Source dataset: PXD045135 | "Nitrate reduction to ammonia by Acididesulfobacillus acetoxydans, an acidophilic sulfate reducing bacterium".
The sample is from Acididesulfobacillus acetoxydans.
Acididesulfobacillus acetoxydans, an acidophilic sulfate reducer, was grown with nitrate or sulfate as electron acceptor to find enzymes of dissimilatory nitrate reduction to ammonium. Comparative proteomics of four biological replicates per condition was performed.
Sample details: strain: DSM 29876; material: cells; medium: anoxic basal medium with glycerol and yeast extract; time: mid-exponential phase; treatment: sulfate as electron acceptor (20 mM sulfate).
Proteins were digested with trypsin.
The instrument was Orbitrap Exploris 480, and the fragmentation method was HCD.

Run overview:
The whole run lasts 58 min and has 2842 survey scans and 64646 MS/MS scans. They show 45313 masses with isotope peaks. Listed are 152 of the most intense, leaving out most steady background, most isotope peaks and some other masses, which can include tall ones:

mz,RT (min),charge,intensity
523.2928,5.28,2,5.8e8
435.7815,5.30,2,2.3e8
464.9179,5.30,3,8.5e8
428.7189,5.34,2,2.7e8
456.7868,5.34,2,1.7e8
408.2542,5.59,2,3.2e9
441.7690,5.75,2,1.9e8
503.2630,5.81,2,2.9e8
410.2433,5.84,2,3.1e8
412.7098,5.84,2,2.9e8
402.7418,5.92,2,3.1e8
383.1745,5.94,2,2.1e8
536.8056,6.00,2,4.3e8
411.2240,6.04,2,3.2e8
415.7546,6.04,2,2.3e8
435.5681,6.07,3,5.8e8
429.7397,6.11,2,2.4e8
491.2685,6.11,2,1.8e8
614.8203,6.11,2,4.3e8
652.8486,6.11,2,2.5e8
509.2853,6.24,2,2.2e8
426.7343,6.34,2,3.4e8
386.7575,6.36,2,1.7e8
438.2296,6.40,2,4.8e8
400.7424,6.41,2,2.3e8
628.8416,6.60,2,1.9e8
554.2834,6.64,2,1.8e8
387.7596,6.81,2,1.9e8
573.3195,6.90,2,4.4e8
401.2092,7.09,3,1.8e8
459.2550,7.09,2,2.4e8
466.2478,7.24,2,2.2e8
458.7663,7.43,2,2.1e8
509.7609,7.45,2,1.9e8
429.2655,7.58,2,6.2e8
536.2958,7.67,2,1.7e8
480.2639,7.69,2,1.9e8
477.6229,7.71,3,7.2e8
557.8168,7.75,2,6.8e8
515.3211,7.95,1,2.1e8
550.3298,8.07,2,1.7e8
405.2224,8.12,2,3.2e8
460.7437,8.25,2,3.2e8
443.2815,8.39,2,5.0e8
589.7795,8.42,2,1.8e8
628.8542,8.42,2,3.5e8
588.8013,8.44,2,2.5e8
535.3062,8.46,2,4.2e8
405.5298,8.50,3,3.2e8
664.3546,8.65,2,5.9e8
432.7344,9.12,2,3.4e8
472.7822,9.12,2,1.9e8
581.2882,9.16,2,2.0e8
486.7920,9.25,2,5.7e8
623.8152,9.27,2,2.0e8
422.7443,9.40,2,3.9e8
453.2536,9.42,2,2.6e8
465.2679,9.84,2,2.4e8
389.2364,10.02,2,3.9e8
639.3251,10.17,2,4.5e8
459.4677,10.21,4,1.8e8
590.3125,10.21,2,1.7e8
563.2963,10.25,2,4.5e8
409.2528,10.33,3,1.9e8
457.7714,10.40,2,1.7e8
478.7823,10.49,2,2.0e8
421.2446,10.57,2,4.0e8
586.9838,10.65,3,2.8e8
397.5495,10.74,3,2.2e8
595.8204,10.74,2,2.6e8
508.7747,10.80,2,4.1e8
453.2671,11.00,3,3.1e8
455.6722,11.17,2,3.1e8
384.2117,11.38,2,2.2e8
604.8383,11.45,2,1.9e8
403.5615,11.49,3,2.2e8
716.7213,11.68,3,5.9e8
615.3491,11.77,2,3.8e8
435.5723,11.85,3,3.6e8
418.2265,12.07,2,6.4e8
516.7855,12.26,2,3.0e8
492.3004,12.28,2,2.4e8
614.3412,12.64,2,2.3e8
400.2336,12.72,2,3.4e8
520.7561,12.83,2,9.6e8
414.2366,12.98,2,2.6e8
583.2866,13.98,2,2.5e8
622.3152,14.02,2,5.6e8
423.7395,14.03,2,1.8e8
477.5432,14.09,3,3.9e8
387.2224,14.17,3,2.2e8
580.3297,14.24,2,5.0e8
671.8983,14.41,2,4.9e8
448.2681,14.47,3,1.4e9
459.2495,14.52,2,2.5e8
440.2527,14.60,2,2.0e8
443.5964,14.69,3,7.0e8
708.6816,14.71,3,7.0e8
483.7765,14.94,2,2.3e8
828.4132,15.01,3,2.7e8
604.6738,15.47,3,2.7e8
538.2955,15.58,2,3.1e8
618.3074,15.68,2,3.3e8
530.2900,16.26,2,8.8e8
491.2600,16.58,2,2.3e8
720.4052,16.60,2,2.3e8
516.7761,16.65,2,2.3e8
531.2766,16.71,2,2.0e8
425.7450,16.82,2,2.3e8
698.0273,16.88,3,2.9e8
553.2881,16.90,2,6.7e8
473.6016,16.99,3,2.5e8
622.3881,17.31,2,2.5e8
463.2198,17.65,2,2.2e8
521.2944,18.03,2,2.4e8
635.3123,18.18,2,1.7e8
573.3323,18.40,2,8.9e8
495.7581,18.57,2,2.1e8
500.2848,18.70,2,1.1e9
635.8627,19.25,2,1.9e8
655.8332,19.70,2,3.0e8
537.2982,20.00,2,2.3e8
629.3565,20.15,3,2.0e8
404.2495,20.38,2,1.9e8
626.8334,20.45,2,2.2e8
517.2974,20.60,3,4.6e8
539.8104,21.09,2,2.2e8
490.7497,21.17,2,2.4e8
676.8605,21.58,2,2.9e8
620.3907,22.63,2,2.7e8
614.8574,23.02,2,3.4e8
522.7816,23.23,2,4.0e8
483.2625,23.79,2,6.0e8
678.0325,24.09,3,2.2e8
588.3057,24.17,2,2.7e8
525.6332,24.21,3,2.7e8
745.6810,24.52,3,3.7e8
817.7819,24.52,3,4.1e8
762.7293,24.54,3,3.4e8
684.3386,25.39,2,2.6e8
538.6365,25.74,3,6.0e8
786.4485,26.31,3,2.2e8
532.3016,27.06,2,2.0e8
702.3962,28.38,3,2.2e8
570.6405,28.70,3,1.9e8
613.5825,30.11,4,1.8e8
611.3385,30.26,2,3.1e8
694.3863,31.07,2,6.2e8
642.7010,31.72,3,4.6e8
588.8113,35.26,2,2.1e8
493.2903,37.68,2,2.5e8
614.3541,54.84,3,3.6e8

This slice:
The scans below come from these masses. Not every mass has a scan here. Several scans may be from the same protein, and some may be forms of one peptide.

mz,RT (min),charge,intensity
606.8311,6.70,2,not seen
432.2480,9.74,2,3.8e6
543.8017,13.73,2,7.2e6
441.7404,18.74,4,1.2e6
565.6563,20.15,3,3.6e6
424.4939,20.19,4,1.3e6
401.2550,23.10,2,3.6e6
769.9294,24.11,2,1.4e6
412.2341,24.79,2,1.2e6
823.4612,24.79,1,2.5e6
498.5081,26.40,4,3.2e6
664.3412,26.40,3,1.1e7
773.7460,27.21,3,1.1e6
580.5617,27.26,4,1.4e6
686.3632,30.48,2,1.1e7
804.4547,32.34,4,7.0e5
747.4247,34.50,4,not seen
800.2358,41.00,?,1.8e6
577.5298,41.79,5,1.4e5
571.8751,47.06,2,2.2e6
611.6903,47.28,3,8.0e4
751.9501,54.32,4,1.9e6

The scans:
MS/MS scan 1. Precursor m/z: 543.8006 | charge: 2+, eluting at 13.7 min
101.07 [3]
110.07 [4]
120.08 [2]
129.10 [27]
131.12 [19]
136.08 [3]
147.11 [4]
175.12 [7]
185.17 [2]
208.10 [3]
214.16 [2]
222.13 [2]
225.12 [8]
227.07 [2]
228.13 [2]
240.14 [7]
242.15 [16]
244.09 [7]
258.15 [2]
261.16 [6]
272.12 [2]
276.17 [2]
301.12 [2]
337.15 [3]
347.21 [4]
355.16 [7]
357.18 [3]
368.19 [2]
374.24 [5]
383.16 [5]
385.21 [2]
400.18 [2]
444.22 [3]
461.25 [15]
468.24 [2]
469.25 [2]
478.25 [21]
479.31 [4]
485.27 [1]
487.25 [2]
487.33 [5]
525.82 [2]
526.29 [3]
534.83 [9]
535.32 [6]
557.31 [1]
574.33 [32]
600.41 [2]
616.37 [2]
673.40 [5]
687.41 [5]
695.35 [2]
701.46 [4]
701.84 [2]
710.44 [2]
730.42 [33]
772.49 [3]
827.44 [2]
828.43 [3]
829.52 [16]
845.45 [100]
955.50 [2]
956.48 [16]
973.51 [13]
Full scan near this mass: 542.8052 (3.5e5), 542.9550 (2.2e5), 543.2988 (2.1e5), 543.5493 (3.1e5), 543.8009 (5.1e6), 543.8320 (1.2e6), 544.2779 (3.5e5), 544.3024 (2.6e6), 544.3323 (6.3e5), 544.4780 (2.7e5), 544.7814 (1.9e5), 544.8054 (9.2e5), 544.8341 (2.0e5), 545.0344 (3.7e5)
Peak labels:
y1 +R: 175.12
y2 +T: 276.17
y3 +A: 347.21
y4 +N: 461.25
y5 +L: 574.33
y6 +V: 673.40
y7 +G: 730.42
y8 +D: 845.45
y9 +Q: 973.51
b2 +IQ: 242.15
b3 +D: 357.18
y4-NH3: 444.22
y5-NH3: 557.31
y8-H2O: 827.44
y8-NH3: 828.43
y9-H2O: 955.50
y9-NH3: 956.48
y9-H2O++: 478.25
b2-NH3: 225.12
a2: 214.16
int. LN: 228.13
int. QD: 244.09
int. DGV: 272.12
int. QDG: 301.12
int. DGVL: 385.21
int. QDGV: 400.18
imm(Q): 101.07
Sequence: IQDGVLNATR
Confidence: almost certain
Probable second peptide in the scan: EKGATILLGGK [z=2] - y1 147.11, b2 258.15, y3 261.16, y4 374.24, b5 487.25, y5 487.33, y6 600.41, y7 701.46, y9 829.52

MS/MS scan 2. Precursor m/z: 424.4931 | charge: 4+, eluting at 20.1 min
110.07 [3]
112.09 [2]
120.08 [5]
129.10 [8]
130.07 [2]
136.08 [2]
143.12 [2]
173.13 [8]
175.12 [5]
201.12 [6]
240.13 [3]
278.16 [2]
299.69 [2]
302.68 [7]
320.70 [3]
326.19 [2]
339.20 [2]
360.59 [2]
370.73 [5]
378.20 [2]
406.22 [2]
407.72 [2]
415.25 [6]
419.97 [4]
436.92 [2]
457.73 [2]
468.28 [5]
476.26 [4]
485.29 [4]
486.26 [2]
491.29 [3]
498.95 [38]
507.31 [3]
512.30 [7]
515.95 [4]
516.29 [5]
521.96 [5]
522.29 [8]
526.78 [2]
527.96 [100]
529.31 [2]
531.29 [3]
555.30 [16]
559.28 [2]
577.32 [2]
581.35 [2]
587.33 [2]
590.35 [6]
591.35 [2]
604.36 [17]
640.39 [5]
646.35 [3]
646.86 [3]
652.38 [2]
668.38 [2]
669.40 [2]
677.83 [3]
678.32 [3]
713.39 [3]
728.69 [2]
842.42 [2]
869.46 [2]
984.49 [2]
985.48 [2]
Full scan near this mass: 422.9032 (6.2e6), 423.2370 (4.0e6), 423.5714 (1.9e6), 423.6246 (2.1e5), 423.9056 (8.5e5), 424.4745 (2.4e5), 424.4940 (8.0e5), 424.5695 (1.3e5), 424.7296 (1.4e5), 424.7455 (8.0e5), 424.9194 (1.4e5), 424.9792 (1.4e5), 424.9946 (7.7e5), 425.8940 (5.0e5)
Peak labels:
y1 +R: 175.12
y4 +GPR: 485.29
y5++ +I: 299.69
y7++ +AA: 370.73
y9++ +PW: 512.30
y11+++ +RE: 436.92
y13+++ +SV: 498.95
y14+++ +S: 527.96
b2 +IS: 201.12
y4-NH3: 468.28
y5-NH3: 581.35
y6-NH3: 652.38
y11-NH3++: 646.35
a2: 173.13
int. AIGP: 339.20
imm(R-NH3): 112.09
Sequence: ISSVREPWAAIGPRR
Confidence: almost certain

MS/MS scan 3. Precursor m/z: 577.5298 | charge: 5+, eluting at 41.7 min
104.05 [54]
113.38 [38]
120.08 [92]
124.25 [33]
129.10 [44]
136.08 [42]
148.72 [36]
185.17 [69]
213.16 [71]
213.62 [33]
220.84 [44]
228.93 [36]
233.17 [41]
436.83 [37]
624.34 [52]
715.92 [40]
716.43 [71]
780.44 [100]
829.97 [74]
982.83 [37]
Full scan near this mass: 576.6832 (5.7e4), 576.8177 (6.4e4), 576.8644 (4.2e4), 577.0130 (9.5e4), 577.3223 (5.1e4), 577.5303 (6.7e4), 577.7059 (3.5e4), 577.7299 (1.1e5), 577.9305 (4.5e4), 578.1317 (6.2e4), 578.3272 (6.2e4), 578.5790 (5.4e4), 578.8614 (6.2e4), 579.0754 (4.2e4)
Peak labels:
y14++: 715.92
y15++ +E: 780.44
y16++ +V: 829.97
b2 +VL: 213.16
a2: 185.17
imm(M): 104.05
imm(F): 120.08
Sequence: VLEPLPNAMFLVELANGHKVLAHVSGK
Confidence: about even

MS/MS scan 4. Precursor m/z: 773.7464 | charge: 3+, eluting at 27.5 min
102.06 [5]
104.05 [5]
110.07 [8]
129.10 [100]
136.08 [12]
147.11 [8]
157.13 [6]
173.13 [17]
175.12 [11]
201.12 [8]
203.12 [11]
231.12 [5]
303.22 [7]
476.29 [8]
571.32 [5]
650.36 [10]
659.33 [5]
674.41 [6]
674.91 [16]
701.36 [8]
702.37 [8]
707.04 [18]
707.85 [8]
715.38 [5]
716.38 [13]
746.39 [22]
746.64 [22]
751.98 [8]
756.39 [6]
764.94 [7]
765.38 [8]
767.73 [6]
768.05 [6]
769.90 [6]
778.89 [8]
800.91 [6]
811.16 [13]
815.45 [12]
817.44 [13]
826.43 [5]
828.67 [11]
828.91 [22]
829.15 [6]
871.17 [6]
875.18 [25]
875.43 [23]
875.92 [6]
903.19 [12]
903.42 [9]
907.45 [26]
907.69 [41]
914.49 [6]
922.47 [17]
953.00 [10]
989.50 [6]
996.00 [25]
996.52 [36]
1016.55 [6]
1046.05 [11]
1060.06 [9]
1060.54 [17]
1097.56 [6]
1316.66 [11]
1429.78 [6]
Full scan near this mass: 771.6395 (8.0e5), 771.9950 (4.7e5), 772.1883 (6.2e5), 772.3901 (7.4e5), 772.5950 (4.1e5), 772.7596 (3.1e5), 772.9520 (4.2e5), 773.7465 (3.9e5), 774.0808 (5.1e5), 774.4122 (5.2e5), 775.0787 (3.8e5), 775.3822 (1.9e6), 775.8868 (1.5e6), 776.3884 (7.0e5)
Peak labels:
y1 +K: 147.11
y5: 702.37
y6 +L: 815.45
y11: 1316.66
y12++ +L: 715.38
y17++: 922.47
y18++ +F: 996.00
y19++ +K: 1060.06
y19+++: 707.04
b2 +SI: 201.12
b4 +KF: 476.29
y1-H2O: 129.10
y13-NH3++: 756.39
b16-NH3++: 800.91
a2: 173.13
parent-H2O+++: 767.73
imm(E): 102.06
imm(H): 110.07
Sequence: SIKFGNGSVLGDETVLFRHDK
Confidence: highly likely

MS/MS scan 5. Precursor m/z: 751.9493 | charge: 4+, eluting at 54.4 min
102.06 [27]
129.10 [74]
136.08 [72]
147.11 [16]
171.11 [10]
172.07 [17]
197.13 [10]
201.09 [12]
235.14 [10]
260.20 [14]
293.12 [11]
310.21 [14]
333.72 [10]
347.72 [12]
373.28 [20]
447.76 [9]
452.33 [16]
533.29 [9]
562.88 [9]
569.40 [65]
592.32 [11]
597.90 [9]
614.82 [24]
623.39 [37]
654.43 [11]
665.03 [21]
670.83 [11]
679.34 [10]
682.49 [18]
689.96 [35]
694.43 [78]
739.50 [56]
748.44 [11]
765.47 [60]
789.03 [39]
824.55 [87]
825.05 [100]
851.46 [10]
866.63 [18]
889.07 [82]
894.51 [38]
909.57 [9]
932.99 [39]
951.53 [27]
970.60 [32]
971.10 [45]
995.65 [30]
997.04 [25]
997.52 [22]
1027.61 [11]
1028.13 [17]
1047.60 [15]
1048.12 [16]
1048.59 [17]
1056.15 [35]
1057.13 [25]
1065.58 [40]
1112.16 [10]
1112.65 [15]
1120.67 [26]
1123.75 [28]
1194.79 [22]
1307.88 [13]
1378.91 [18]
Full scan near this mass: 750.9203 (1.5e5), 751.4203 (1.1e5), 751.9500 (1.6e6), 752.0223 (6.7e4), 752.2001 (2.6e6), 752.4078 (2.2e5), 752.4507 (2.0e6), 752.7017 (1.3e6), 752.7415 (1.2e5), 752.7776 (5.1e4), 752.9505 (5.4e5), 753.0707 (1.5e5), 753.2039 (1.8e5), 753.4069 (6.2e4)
Peak labels:
y1 +K: 147.11
y2 +L: 260.20
y3 +I: 373.28
y5 +PV: 569.40
y6 +L: 682.49
y9 +ELA: 995.65
y10 +K: 1123.75
y11 +A: 1194.79
y11++: 597.90
y12 +L: 1307.88
y13 +A: 1378.91
y13++: 689.96
y14++ +V: 739.50
y15++ +V: 789.03
y16++ +A: 824.55
y17++ +E: 889.07
y18++ +Y: 970.60
y19++ +N: 1027.61
y20++ +G: 1056.15
y21++ +E: 1120.67
b4: 452.33
b6 +GN: 623.39
b7 +A: 694.43
b7++: 347.72
b8 +A: 765.47
b9 +E: 894.51
b9++: 447.76
b10 +G: 951.53
b11 +N: 1065.58
b11++: 533.29
b12++ +Y: 614.82
b13++ +E: 679.34
y1-H2O: 129.10
y21-NH3++: 1112.16
b8-NH3: 748.44
b13-NH3++: 670.83
b19-NH3++: 932.99
b20-NH3++: 997.04
int. LG: 171.11
int. GN: 172.07
int. PV: 197.13
int. AE: 201.09
int. YE: 293.12
int. LPV: 310.21
imm(E): 102.06
imm(Y): 136.08
y16++ 13C: 825.05
y18++ 13C: 971.10
Sequence: KPLLGNAAEGNYEAVVALAKELALPVILK
Confidence: almost certain

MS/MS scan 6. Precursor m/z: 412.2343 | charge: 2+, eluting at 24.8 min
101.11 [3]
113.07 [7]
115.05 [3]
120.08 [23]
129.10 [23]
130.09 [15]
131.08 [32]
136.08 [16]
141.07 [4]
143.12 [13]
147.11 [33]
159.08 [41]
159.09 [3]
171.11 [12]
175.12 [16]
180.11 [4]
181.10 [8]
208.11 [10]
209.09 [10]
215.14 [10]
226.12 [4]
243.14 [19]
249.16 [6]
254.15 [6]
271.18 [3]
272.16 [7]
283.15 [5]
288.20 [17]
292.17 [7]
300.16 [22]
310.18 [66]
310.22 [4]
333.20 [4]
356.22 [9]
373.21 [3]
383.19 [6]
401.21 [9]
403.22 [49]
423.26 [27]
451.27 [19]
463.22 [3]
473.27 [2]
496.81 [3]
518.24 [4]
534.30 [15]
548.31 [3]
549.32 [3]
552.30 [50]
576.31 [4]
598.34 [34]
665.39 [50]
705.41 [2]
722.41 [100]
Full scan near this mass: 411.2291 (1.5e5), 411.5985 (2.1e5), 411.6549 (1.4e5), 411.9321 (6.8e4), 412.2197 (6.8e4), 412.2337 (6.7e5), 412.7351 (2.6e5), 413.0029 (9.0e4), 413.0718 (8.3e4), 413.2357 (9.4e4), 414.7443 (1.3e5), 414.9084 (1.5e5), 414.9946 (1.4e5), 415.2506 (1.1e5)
Peak labels:
y1 +K: 147.11
y2 +Y: 310.18
y3 +I: 423.26
y4 +E: 552.30
y5 +L: 665.39
y5++: 333.20
y6 +G: 722.41
b2 +TG: 159.08
b3 +L: 272.16
b4 +E: 401.21
y1-H2O: 129.10
y1-NH3: 130.09
y2-H2O: 292.17
y4-H2O: 534.30
b2-H2O: 141.07
b3-H2O: 254.15
b4-H2O: 383.19
a2: 131.08
parent-H2O++: 403.22
int. GL-CO: 143.12
int. GL: 171.11
int. LE-CO: 215.14
int. LE: 243.14
int. GLE: 300.16
int. LEI: 356.22
imm(K): 101.11
imm(Y): 136.08
Sequence: TGLEIYK
Confidence: almost certain

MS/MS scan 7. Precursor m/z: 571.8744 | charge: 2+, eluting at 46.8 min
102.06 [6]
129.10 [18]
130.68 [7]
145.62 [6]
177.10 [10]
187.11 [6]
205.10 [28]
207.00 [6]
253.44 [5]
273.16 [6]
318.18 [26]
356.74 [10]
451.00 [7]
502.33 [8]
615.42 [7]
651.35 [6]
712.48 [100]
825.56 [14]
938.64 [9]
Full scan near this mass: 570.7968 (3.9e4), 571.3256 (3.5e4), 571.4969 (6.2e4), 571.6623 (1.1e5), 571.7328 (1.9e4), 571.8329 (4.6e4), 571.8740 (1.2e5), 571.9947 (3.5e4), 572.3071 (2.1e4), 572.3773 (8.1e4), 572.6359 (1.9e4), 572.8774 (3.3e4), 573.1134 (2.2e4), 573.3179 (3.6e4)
Peak labels:
y4: 502.33
y5 +L: 615.42
y6 +P: 712.48
y6++: 356.74
y7 +L: 825.56
y8 +L: 938.64
b2 +GF: 205.10
b3 +L: 318.18
a2: 177.10
Sequence: GFLLPLLTLR
Confidence: almost certain

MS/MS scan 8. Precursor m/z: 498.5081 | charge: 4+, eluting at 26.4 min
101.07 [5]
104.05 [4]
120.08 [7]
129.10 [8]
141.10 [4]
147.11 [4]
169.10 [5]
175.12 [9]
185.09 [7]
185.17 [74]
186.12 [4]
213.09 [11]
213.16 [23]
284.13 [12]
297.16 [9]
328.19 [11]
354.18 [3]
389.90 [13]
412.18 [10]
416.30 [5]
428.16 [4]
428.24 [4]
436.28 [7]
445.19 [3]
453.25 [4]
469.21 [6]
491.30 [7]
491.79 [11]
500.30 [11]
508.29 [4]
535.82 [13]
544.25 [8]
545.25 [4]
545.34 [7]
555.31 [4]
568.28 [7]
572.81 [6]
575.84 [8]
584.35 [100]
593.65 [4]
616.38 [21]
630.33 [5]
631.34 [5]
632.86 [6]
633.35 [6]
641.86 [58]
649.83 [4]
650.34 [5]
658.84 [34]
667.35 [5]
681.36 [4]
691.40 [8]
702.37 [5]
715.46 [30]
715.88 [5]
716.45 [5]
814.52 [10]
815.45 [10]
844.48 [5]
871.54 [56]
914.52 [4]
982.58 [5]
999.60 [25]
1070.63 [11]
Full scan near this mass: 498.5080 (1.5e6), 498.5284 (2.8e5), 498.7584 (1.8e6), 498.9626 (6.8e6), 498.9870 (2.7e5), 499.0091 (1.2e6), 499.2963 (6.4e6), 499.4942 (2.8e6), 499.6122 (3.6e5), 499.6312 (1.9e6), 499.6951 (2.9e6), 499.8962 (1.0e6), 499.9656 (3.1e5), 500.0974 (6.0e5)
Relative to scan 4, this peptide measures about 328.21 Da lighter. The peaks in common include scan 4's y1, y5 and y6.
Peak labels:
y1 +K: 147.11
y4 +RHD: 555.31
y5 +F: 702.37
y6 +L: 815.45
y7 +V: 914.52
y8++ +T: 508.29
y9++ +E: 572.81
y10++ +D: 630.33
y11++ +G: 658.84
y1-H2O: 129.10
y11-H2O++: 649.83
b5-H2O: 445.19
b6-H2O: 544.25
imm(F): 120.08
y11-H2O++ 13C: 650.34
Sequence: FGNGSVLGDETVLFRHDK
Confidence: highly likely
Probable second peptide in the scan: LVDPAQGVVAELKR [z=3] - y1 175.12, b2 213.16, b3 328.19, y3 416.30, y4 545.34, y5 616.38, b7 681.36, y7 814.52, y8 871.54, y9 999.60, y10 1070.63

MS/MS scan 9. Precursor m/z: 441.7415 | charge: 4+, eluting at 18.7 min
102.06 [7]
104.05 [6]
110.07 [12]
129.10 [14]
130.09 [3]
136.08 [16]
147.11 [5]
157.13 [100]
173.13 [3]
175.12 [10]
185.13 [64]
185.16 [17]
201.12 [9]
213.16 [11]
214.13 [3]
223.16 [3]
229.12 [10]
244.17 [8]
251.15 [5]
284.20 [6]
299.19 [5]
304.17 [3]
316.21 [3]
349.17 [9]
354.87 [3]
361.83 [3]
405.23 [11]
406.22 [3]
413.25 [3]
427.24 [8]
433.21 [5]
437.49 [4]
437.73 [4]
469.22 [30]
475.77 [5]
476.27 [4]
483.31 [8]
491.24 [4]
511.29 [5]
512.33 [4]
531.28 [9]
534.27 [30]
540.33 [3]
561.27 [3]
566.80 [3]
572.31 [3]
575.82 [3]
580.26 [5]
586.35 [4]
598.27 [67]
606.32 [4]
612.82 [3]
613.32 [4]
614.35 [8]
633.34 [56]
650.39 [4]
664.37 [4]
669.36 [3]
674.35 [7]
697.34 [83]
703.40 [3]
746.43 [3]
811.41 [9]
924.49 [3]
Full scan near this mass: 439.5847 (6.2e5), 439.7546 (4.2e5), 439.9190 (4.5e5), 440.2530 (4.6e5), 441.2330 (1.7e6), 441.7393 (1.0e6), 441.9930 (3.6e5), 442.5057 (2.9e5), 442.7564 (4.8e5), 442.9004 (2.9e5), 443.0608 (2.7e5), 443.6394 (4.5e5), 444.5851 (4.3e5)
Peak labels:
y1 +R: 175.12
y2 +E: 304.17
y3 +E: 433.21
y4 +Q: 561.27
y5 +L: 674.35
y6 +H: 811.41
y7 +L: 924.49
y8++ +H: 531.28
y9++ +Y: 612.82
y10++ +L: 669.36
b3 +RAA: 299.19
b4 +Q: 427.24
b4++: 214.13
b5 +L: 540.33
b6 +Y: 703.40
parent-NH3++++: 437.49
imm(E): 102.06
imm(H): 110.07
imm(Y): 136.08
Sequence: RAAQLYHLHLQEER
Confidence: highly likely

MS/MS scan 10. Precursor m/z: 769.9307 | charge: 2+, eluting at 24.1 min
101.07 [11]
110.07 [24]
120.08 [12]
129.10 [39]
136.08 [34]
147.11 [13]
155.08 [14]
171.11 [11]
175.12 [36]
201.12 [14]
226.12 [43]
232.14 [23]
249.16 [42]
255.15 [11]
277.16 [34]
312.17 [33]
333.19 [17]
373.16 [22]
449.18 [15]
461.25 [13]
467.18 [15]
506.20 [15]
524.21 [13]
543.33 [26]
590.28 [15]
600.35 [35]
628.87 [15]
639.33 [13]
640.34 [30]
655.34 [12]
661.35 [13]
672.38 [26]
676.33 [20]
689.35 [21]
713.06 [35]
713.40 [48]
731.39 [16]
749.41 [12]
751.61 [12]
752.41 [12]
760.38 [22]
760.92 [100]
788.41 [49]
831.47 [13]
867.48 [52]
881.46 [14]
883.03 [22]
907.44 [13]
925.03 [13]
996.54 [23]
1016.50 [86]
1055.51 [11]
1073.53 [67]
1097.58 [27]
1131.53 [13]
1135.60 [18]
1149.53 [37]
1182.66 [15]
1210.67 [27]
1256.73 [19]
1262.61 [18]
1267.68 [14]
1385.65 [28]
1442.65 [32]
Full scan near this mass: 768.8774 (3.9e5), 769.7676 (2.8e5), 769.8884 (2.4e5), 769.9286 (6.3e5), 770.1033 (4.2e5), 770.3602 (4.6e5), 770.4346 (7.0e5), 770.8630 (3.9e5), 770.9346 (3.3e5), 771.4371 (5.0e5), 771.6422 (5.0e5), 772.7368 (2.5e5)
Peak labels:
y1 +R: 175.12
y8: 867.48
y9 +E: 996.54
y13++: 713.40
b2 +IS: 201.12
b5 +SVR: 543.33
b6 +E: 672.38
b10: 1097.58
b11 +I: 1210.67
b12 +G: 1267.68
y2-NH3: 255.15
y3-NH3: 312.17
y10-NH3: 1135.60
y12-NH3++: 661.35
b6-NH3: 655.34
b7-NH3: 752.41
parent-H2O++: 760.92
Sequence: ISSVREPWAAIGPR
Confidence: almost certain

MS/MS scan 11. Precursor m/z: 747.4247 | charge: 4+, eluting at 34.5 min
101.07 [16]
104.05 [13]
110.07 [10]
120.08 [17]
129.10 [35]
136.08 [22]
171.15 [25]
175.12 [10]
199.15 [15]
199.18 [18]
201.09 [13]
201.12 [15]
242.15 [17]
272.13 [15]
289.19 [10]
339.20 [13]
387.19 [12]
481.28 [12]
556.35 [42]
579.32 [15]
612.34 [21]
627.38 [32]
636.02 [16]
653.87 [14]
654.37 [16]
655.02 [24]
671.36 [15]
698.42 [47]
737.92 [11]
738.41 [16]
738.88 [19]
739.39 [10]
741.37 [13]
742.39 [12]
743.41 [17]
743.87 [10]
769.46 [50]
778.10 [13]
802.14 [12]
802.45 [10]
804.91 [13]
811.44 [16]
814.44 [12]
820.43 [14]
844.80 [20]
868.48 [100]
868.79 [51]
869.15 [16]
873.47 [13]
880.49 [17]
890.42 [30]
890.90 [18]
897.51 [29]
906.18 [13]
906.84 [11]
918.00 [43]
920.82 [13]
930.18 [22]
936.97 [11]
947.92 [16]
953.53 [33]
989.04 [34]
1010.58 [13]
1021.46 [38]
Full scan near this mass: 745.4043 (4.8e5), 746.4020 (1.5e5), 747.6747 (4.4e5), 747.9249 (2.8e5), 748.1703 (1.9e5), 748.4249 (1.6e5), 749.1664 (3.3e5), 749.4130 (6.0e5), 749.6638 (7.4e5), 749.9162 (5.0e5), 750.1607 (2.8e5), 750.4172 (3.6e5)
Peak labels:
y3 +AAK: 289.19
y6 +PAV: 556.35
y7 +A: 627.38
y8 +A: 698.42
y9 +A: 769.46
y10 +Q: 897.51
y11 +L: 1010.58
y28+++: 930.18
b2 +VV: 199.15
b12++: 653.87
b15++ +LSD: 811.44
b16++ +N: 868.48
b16+++: 579.32
b17++ +V: 918.00
b17+++: 612.34
b18++ +A: 953.53
b18+++: 636.02
b19++ +A: 989.04
y1-H2O: 129.10
y2-NH3: 201.12
y10-NH3: 880.49
b15-H2O++: 802.45
a2: 171.15
int. LQ: 242.15
int. APAV: 339.20
imm(Q): 101.07
imm(H): 110.07
b12++ 13C: 654.37
Sequence: VVADHTEKSLLLLSDNVAALQAAAPAVAAK
Confidence: highly likely

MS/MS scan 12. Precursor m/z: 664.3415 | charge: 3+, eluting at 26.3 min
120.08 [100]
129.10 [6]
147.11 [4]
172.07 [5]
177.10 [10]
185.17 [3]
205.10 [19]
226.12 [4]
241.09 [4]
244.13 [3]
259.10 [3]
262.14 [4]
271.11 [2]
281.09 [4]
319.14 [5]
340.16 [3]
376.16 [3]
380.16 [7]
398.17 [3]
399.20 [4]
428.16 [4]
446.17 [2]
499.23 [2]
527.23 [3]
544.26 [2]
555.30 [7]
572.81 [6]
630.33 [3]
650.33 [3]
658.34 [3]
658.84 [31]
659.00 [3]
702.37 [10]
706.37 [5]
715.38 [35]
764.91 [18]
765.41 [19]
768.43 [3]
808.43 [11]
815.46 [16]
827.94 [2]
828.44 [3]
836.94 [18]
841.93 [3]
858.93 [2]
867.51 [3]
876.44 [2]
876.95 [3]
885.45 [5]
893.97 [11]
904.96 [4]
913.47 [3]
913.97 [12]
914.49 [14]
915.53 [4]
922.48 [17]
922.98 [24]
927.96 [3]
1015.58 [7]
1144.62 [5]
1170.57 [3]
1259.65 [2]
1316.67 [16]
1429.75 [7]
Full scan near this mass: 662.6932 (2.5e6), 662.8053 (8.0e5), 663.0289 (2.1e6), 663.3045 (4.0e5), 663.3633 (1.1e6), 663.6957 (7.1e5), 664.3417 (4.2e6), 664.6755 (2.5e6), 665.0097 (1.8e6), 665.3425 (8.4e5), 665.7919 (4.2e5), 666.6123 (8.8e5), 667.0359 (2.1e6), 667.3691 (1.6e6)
Same neutral mass as scan 8, at another charge and at about the same time. Shared peaks include that scan's y1, y4, y5, y6, y9++, y10++ and y11++.
Peak labels:
y1 +K: 147.11
y2 +D: 262.14
y3 +H: 399.20
y4 +R: 555.30
y5 +F: 702.37
y6 +L: 815.46
y8 +TV: 1015.58
y9 +E: 1144.62
y9++: 572.81
y10 +D: 1259.65
y10++: 630.33
y11 +G: 1316.67
y11++: 658.84
y12 +L: 1429.75
y12++: 715.38
y13++ +V: 764.91
y14++ +S: 808.43
y15++ +G: 836.94
y16++ +N: 893.97
y17++ +G: 922.48
b2 +FG: 205.10
b3 +N: 319.14
b4 +G: 376.16
y1-H2O: 129.10
y2-H2O: 244.13
y12-H2O++: 706.37
y15-H2O++: 827.94
y16-NH3++: 885.45
y17-H2O++: 913.47
y17-NH3++: 913.97
b5-NH3: 446.17
b6-H2O: 544.26
a2: 177.10
parent-H2O+++: 658.34
int. GN: 172.07
int. NGS-H2O: 241.09
int. NGS: 259.10
imm(F): 120.08
y13++ 13C: 765.41
y15-H2O++ 13C: 828.44
y17++ 13C: 922.98
Sequence: FGNGSVLGDETVLFRHDK
Confidence: almost certain

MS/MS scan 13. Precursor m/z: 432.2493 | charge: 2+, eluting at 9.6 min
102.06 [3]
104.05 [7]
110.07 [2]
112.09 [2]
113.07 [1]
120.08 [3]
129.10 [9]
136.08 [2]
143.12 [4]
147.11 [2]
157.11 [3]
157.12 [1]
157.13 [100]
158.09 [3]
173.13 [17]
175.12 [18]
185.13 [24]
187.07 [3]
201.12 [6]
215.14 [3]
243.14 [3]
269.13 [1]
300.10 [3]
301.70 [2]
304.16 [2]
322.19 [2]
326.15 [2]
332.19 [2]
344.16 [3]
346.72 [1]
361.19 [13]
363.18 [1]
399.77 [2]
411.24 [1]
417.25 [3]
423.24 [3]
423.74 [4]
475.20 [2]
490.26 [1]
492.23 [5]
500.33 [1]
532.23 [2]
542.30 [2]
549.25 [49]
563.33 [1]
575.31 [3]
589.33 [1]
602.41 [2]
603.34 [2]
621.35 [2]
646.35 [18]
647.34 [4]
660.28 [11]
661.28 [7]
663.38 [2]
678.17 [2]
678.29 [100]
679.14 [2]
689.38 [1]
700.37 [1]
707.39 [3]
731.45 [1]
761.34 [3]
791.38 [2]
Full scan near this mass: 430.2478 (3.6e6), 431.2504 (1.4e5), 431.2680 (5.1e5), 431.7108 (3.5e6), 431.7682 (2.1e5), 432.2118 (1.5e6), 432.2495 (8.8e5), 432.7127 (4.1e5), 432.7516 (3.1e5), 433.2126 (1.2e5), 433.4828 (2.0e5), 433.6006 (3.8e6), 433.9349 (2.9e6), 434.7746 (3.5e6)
Peak labels:
y1 +R: 175.12
y2 +F: 322.19
y5 +ANR: 663.38
y5++: 332.19
b2 +SL: 201.12
b5 +ANR: 542.30
b6 +F: 689.38
y1-H2O: 157.11
y1-NH3: 158.09
y4-NH3: 575.31
y5-NH3: 646.35
a2: 173.13
parent-H2O++: 423.24
parent-NH3++: 423.74
imm(R-NH3): 112.09
imm(F): 120.08
Sequence: SLANRFR
Confidence: more likely than not
Probable second peptide in the scan: AIEGMGER [z=2] - b2 185.13, y2 304.16, y3 361.19, y4 492.23, y5 549.25, y6 678.29, y7 791.38

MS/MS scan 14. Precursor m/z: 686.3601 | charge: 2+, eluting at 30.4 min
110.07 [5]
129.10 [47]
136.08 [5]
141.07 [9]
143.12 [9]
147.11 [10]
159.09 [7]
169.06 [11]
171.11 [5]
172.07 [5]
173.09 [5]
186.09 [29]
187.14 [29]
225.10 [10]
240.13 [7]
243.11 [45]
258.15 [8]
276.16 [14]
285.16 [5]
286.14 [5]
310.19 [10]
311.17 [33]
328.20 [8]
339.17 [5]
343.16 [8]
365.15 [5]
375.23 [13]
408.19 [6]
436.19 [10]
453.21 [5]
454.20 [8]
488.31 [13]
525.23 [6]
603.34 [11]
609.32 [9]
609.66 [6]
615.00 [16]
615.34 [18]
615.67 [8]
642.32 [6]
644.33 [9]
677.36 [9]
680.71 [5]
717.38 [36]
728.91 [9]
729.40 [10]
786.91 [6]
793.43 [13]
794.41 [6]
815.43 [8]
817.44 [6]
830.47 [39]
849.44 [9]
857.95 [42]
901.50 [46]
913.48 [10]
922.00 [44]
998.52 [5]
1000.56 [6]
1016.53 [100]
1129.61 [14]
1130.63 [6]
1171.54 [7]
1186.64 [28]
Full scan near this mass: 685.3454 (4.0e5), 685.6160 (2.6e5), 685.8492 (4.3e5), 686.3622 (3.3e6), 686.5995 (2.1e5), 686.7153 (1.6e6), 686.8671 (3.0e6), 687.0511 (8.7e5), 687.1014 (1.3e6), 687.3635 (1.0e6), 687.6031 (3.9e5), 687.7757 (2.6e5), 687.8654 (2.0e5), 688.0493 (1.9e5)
Peak labels:
y1 +K: 147.11
y2 +E: 276.16
y3 +V: 375.23
y4 +L: 488.31
y5 +D: 603.34
y6 +N: 717.38
y7 +L: 830.47
y8 +A: 901.50
y9 +D: 1016.53
y10 +L: 1129.61
y11 +G: 1186.64
b2 +AN: 186.09
b3 +G: 243.11
y1-H2O: 129.10
y2-H2O: 258.15
y9-H2O: 998.52
b2-NH3: 169.06
b3-H2O: 225.10
b4-NH3: 339.17
b5-H2O: 453.21
b5-NH3: 454.20
b6-NH3: 525.23
parent-H2O++: 677.36
int. GL-CO: 143.12
int. GL: 171.11
int. NG: 172.07
int. NGL: 285.16
int. GLD: 286.14
int. LND: 343.16
Sequence: ANGLDALNDLVEK
Confidence: almost certain

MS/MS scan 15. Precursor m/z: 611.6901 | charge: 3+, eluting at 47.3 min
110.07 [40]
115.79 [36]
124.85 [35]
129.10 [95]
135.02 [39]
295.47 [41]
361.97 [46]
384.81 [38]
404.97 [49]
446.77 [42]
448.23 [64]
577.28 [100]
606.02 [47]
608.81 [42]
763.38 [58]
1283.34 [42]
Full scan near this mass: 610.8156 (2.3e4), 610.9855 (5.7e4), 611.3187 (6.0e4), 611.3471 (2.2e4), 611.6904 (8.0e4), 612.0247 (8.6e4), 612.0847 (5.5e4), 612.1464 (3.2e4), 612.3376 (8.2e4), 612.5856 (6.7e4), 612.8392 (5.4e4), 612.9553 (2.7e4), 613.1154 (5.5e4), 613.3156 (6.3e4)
Peak labels: none made
Sequence: unidentified

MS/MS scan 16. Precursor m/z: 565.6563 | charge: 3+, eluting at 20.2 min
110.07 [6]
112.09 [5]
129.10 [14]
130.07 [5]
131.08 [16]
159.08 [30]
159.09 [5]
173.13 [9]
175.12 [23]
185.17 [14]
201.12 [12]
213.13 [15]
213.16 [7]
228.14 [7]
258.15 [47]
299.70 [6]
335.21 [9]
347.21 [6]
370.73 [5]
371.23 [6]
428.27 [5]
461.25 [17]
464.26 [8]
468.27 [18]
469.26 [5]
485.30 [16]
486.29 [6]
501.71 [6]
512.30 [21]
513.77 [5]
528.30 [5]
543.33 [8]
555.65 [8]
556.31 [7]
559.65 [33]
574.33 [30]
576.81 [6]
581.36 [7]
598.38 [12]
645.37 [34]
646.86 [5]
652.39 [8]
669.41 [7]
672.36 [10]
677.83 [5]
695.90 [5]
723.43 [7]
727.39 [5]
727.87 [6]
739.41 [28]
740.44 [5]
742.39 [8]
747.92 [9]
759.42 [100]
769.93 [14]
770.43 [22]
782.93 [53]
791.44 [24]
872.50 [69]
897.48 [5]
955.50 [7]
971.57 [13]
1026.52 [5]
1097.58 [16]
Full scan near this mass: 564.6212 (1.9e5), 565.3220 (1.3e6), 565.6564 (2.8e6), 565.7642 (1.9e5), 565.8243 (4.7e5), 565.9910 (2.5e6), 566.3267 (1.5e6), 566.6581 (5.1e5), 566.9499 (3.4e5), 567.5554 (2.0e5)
Same neutral mass as scan 2, in a different charge state and at about the same time. Recurring here: that scan's b2, y1, y4, y5++, y7++ and y9++.
Peak labels:
y1 +R: 175.12
y3 +PR: 428.27
y4 +G: 485.30
y5 +I: 598.38
y5++: 299.70
y6 +A: 669.41
y6++: 335.21
y7++ +A: 370.73
y9++ +PW: 512.30
y10++ +E: 576.81
y13++ +SVR: 747.92
y14++ +S: 791.44
b2 +IS: 201.12
b5 +SVR: 543.33
b6 +E: 672.36
b8 +PW: 955.50
b9++ +A: 513.77
b10 +A: 1097.58
y4-NH3: 468.27
y5-NH3: 581.36
y6-NH3: 652.39
y7-NH3: 723.43
y12-NH3++: 695.90
y13-NH3++: 739.41
y14-NH3++: 782.93
a2: 173.13
parent-H2O+++: 559.65
imm(R-NH3): 112.09
imm(W): 159.09
Sequence: ISSVREPWAAIGPRR
Confidence: almost certain
Probable second peptide in the scan: SAVLNALNTAR [z=2] - b2 159.08, b3 258.15, y3 347.21, b4 371.23, y4 461.25, b6 556.31, y5 574.33, y6 645.37, y7 759.42, y8 872.50, y9 971.57

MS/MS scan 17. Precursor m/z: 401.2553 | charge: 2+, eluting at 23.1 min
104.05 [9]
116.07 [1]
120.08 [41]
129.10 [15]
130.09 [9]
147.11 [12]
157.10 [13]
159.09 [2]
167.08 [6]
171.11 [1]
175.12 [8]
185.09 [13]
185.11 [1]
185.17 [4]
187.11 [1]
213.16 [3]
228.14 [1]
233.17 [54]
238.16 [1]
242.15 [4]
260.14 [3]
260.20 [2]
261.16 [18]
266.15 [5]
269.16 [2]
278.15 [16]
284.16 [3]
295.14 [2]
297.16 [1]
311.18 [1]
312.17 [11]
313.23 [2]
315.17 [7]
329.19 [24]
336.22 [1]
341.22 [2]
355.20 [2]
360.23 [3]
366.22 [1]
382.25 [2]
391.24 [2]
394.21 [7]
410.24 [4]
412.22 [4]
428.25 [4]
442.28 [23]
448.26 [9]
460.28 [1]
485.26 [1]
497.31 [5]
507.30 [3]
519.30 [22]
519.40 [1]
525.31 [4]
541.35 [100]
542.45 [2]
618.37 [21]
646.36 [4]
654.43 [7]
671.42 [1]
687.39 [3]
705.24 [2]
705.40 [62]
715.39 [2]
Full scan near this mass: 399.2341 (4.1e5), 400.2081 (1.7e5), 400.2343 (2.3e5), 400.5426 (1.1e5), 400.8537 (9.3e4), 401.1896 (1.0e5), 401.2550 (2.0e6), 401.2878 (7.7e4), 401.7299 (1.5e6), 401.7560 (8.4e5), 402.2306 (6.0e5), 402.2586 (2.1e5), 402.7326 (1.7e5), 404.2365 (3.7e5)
Peak labels:
y1 +R: 175.12
y3 +PG: 329.19
y4 +L: 442.28
y5 +V: 541.35
y6 +I: 654.43
b2 +FI: 261.16
b3 +V: 360.23
y3-NH3: 312.17
a2: 233.17
int. IV-CO: 185.17
int. IV: 213.16
imm(F): 120.08
Sequence: FIVLPGR
Confidence: almost certain

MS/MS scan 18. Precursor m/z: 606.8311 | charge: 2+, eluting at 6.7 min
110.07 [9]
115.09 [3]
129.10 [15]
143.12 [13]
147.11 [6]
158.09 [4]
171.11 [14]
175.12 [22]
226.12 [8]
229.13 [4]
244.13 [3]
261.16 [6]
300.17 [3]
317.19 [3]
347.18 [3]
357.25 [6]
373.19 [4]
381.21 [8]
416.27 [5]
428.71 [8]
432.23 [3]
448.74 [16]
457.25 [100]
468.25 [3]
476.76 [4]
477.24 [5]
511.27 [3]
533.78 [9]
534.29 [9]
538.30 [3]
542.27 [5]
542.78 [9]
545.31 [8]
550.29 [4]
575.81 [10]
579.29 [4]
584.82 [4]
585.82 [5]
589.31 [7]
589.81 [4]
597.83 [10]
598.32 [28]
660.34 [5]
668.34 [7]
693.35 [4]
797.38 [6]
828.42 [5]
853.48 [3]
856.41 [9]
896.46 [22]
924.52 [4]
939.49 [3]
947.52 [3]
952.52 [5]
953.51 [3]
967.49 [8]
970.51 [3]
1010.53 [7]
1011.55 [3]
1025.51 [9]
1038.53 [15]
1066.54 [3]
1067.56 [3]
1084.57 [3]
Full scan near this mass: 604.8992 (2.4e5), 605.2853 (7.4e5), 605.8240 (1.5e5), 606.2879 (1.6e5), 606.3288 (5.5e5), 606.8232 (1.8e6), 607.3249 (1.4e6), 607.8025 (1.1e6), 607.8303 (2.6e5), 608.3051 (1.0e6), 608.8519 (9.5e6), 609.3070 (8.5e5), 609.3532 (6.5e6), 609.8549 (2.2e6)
Peak labels:
y1 +R: 175.12
y3 +AA: 317.19
y4 +V: 416.27
y5 +E: 545.31
y6 +D: 660.34
y8++ +PR: 457.25
b2 +AV: 171.11
b6: 668.34
b7 +E: 797.38
b9 +VA: 967.49
b10 +A: 1038.53
y1-NH3: 158.09
y2-NH3: 229.13
y3-NH3: 300.17
y9-NH3: 1025.51
a2: 143.12
a9: 939.49
a10: 1010.53
Sequence: AVEPRDEVAAR
Confidence: highly likely

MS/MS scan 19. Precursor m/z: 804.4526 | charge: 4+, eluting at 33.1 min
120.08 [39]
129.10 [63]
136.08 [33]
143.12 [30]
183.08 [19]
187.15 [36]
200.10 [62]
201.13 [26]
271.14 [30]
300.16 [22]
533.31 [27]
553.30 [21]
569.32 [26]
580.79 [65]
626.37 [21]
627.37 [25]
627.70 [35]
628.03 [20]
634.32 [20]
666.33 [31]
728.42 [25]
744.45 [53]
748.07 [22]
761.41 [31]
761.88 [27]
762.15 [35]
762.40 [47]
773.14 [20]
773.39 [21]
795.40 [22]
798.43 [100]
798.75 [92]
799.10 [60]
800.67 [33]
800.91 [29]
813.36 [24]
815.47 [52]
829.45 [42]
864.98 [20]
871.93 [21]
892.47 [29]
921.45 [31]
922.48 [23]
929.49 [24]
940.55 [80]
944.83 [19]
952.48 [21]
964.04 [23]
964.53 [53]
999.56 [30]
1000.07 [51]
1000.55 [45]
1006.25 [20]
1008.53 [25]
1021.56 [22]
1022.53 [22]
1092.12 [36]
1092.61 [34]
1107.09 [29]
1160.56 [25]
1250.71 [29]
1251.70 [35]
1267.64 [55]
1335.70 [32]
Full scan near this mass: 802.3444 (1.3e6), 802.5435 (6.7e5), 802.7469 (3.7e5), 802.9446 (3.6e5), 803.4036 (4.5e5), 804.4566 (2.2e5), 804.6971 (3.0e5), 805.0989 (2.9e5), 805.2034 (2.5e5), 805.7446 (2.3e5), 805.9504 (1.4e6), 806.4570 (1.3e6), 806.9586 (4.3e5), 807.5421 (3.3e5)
Peak labels:
y6: 744.45
y7 +A: 815.47
y17++: 940.55
y17+++: 627.37
b2 +AQ: 200.10
b3 +A: 271.14
b9: 1008.53
b12 +VLD: 1335.70
b2-NH3: 183.08
imm(F): 120.08
imm(Y): 136.08
y17+++ 13C: 627.70
Sequence: AQALGYKEFVLDPGSRKPVETLANLTQLR
Confidence: about even

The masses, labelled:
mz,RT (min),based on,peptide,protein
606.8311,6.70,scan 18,AVEPRDEVAAR,Conserved domain protein (A0A8S0XAX0)
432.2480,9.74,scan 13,SLANRFR (uncertain),"IstB-like ATP binding protein (A0A8S0Y3A3), if the peptide is right"
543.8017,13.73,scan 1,IQDGVLNATR,pheA
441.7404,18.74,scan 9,RAAQLYHLHLQEER,pheA
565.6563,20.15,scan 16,ISSVREPWAAIGPRR,pheA
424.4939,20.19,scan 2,ISSVREPWAAIGPRR,pheA
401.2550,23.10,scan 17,FIVLPGR,Conserved domain protein (A0A8S0XAX0)
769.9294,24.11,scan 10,ISSVREPWAAIGPR,pheA
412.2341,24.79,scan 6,TGLEIYK,"CO dehydrogenase/acetyl-CoA synthase delta subunit, TIM barrel (A0A8S0VXF1)"
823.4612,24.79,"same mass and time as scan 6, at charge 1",TGLEIYK,"CO dehydrogenase/acetyl-CoA synthase delta subunit, TIM barrel (A0A8S0VXF1)"
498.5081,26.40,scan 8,FGNGSVLGDETVLFRHDK,"CO dehydrogenase/acetyl-CoA synthase delta subunit, TIM barrel (A0A8S0VXF1)"
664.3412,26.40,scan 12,FGNGSVLGDETVLFRHDK,"CO dehydrogenase/acetyl-CoA synthase delta subunit, TIM barrel (A0A8S0VXF1)"
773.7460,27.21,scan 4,SIKFGNGSVLGDETVLFRHDK,"CO dehydrogenase/acetyl-CoA synthase delta subunit, TIM barrel (A0A8S0VXF1)"
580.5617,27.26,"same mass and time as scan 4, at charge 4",SIKFGNGSVLGDETVLFRHDK,"CO dehydrogenase/acetyl-CoA synthase delta subunit, TIM barrel (A0A8S0VXF1)"
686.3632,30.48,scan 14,ANGLDALNDLVEK,"CO dehydrogenase/acetyl-CoA synthase delta subunit, TIM barrel (A0A8S0VXF1)"
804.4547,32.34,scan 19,AQALGYKEFVLDPGSRKPVETLANLTQLR (uncertain),"CO dehydrogenase/acetyl-CoA synthase delta subunit, TIM barrel (A0A8S0VXF1), if the peptide is right"
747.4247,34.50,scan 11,VVADHTEKSLLLLSDNVAALQAAAPAVAAK,"CO dehydrogenase/acetyl-CoA synthase delta subunit, TIM barrel (A0A8S0VXF1)"
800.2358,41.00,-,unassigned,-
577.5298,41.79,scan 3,VLEPLPNAMFLVELANGHKVLAHVSGK (uncertain),"infA, if the peptide is right"
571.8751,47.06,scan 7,GFLLPLLTLR,"CO dehydrogenase/acetyl-CoA synthase delta subunit, TIM barrel (A0A8S0VXF1)"
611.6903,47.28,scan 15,unassigned,-
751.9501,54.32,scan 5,KPLLGNAAEGNYEAVVALAKELALPVILK,"CO dehydrogenase/acetyl-CoA synthase delta subunit, TIM barrel (A0A8S0VXF1)"

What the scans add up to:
- Scans 1, 2, 9, 10 and 16: 4 peptides of Prephenate dehydratase (pheA, A0A8S0Y2P9). These scans cover residues 143-180 of its 284 residues.
- Scans 4, 5, 6, 7, 8, 11, 12 and 14: 7 peptides of CO dehydrogenase/acetyl-CoA synthase delta subunit, TIM barrel (DEACI_1303, A0A8S0VXF1). These scans cover residues 4-10, 63-83, 146-217 and 296-305 of its 443 residues. Scan 19 may belong here too.
- Scans 17 and 18: 2 peptides of Conserved domain protein (DEACI_1079, A0A8S0XAX0). These scans cover residues 53-59 and 221-231 of its 354 residues.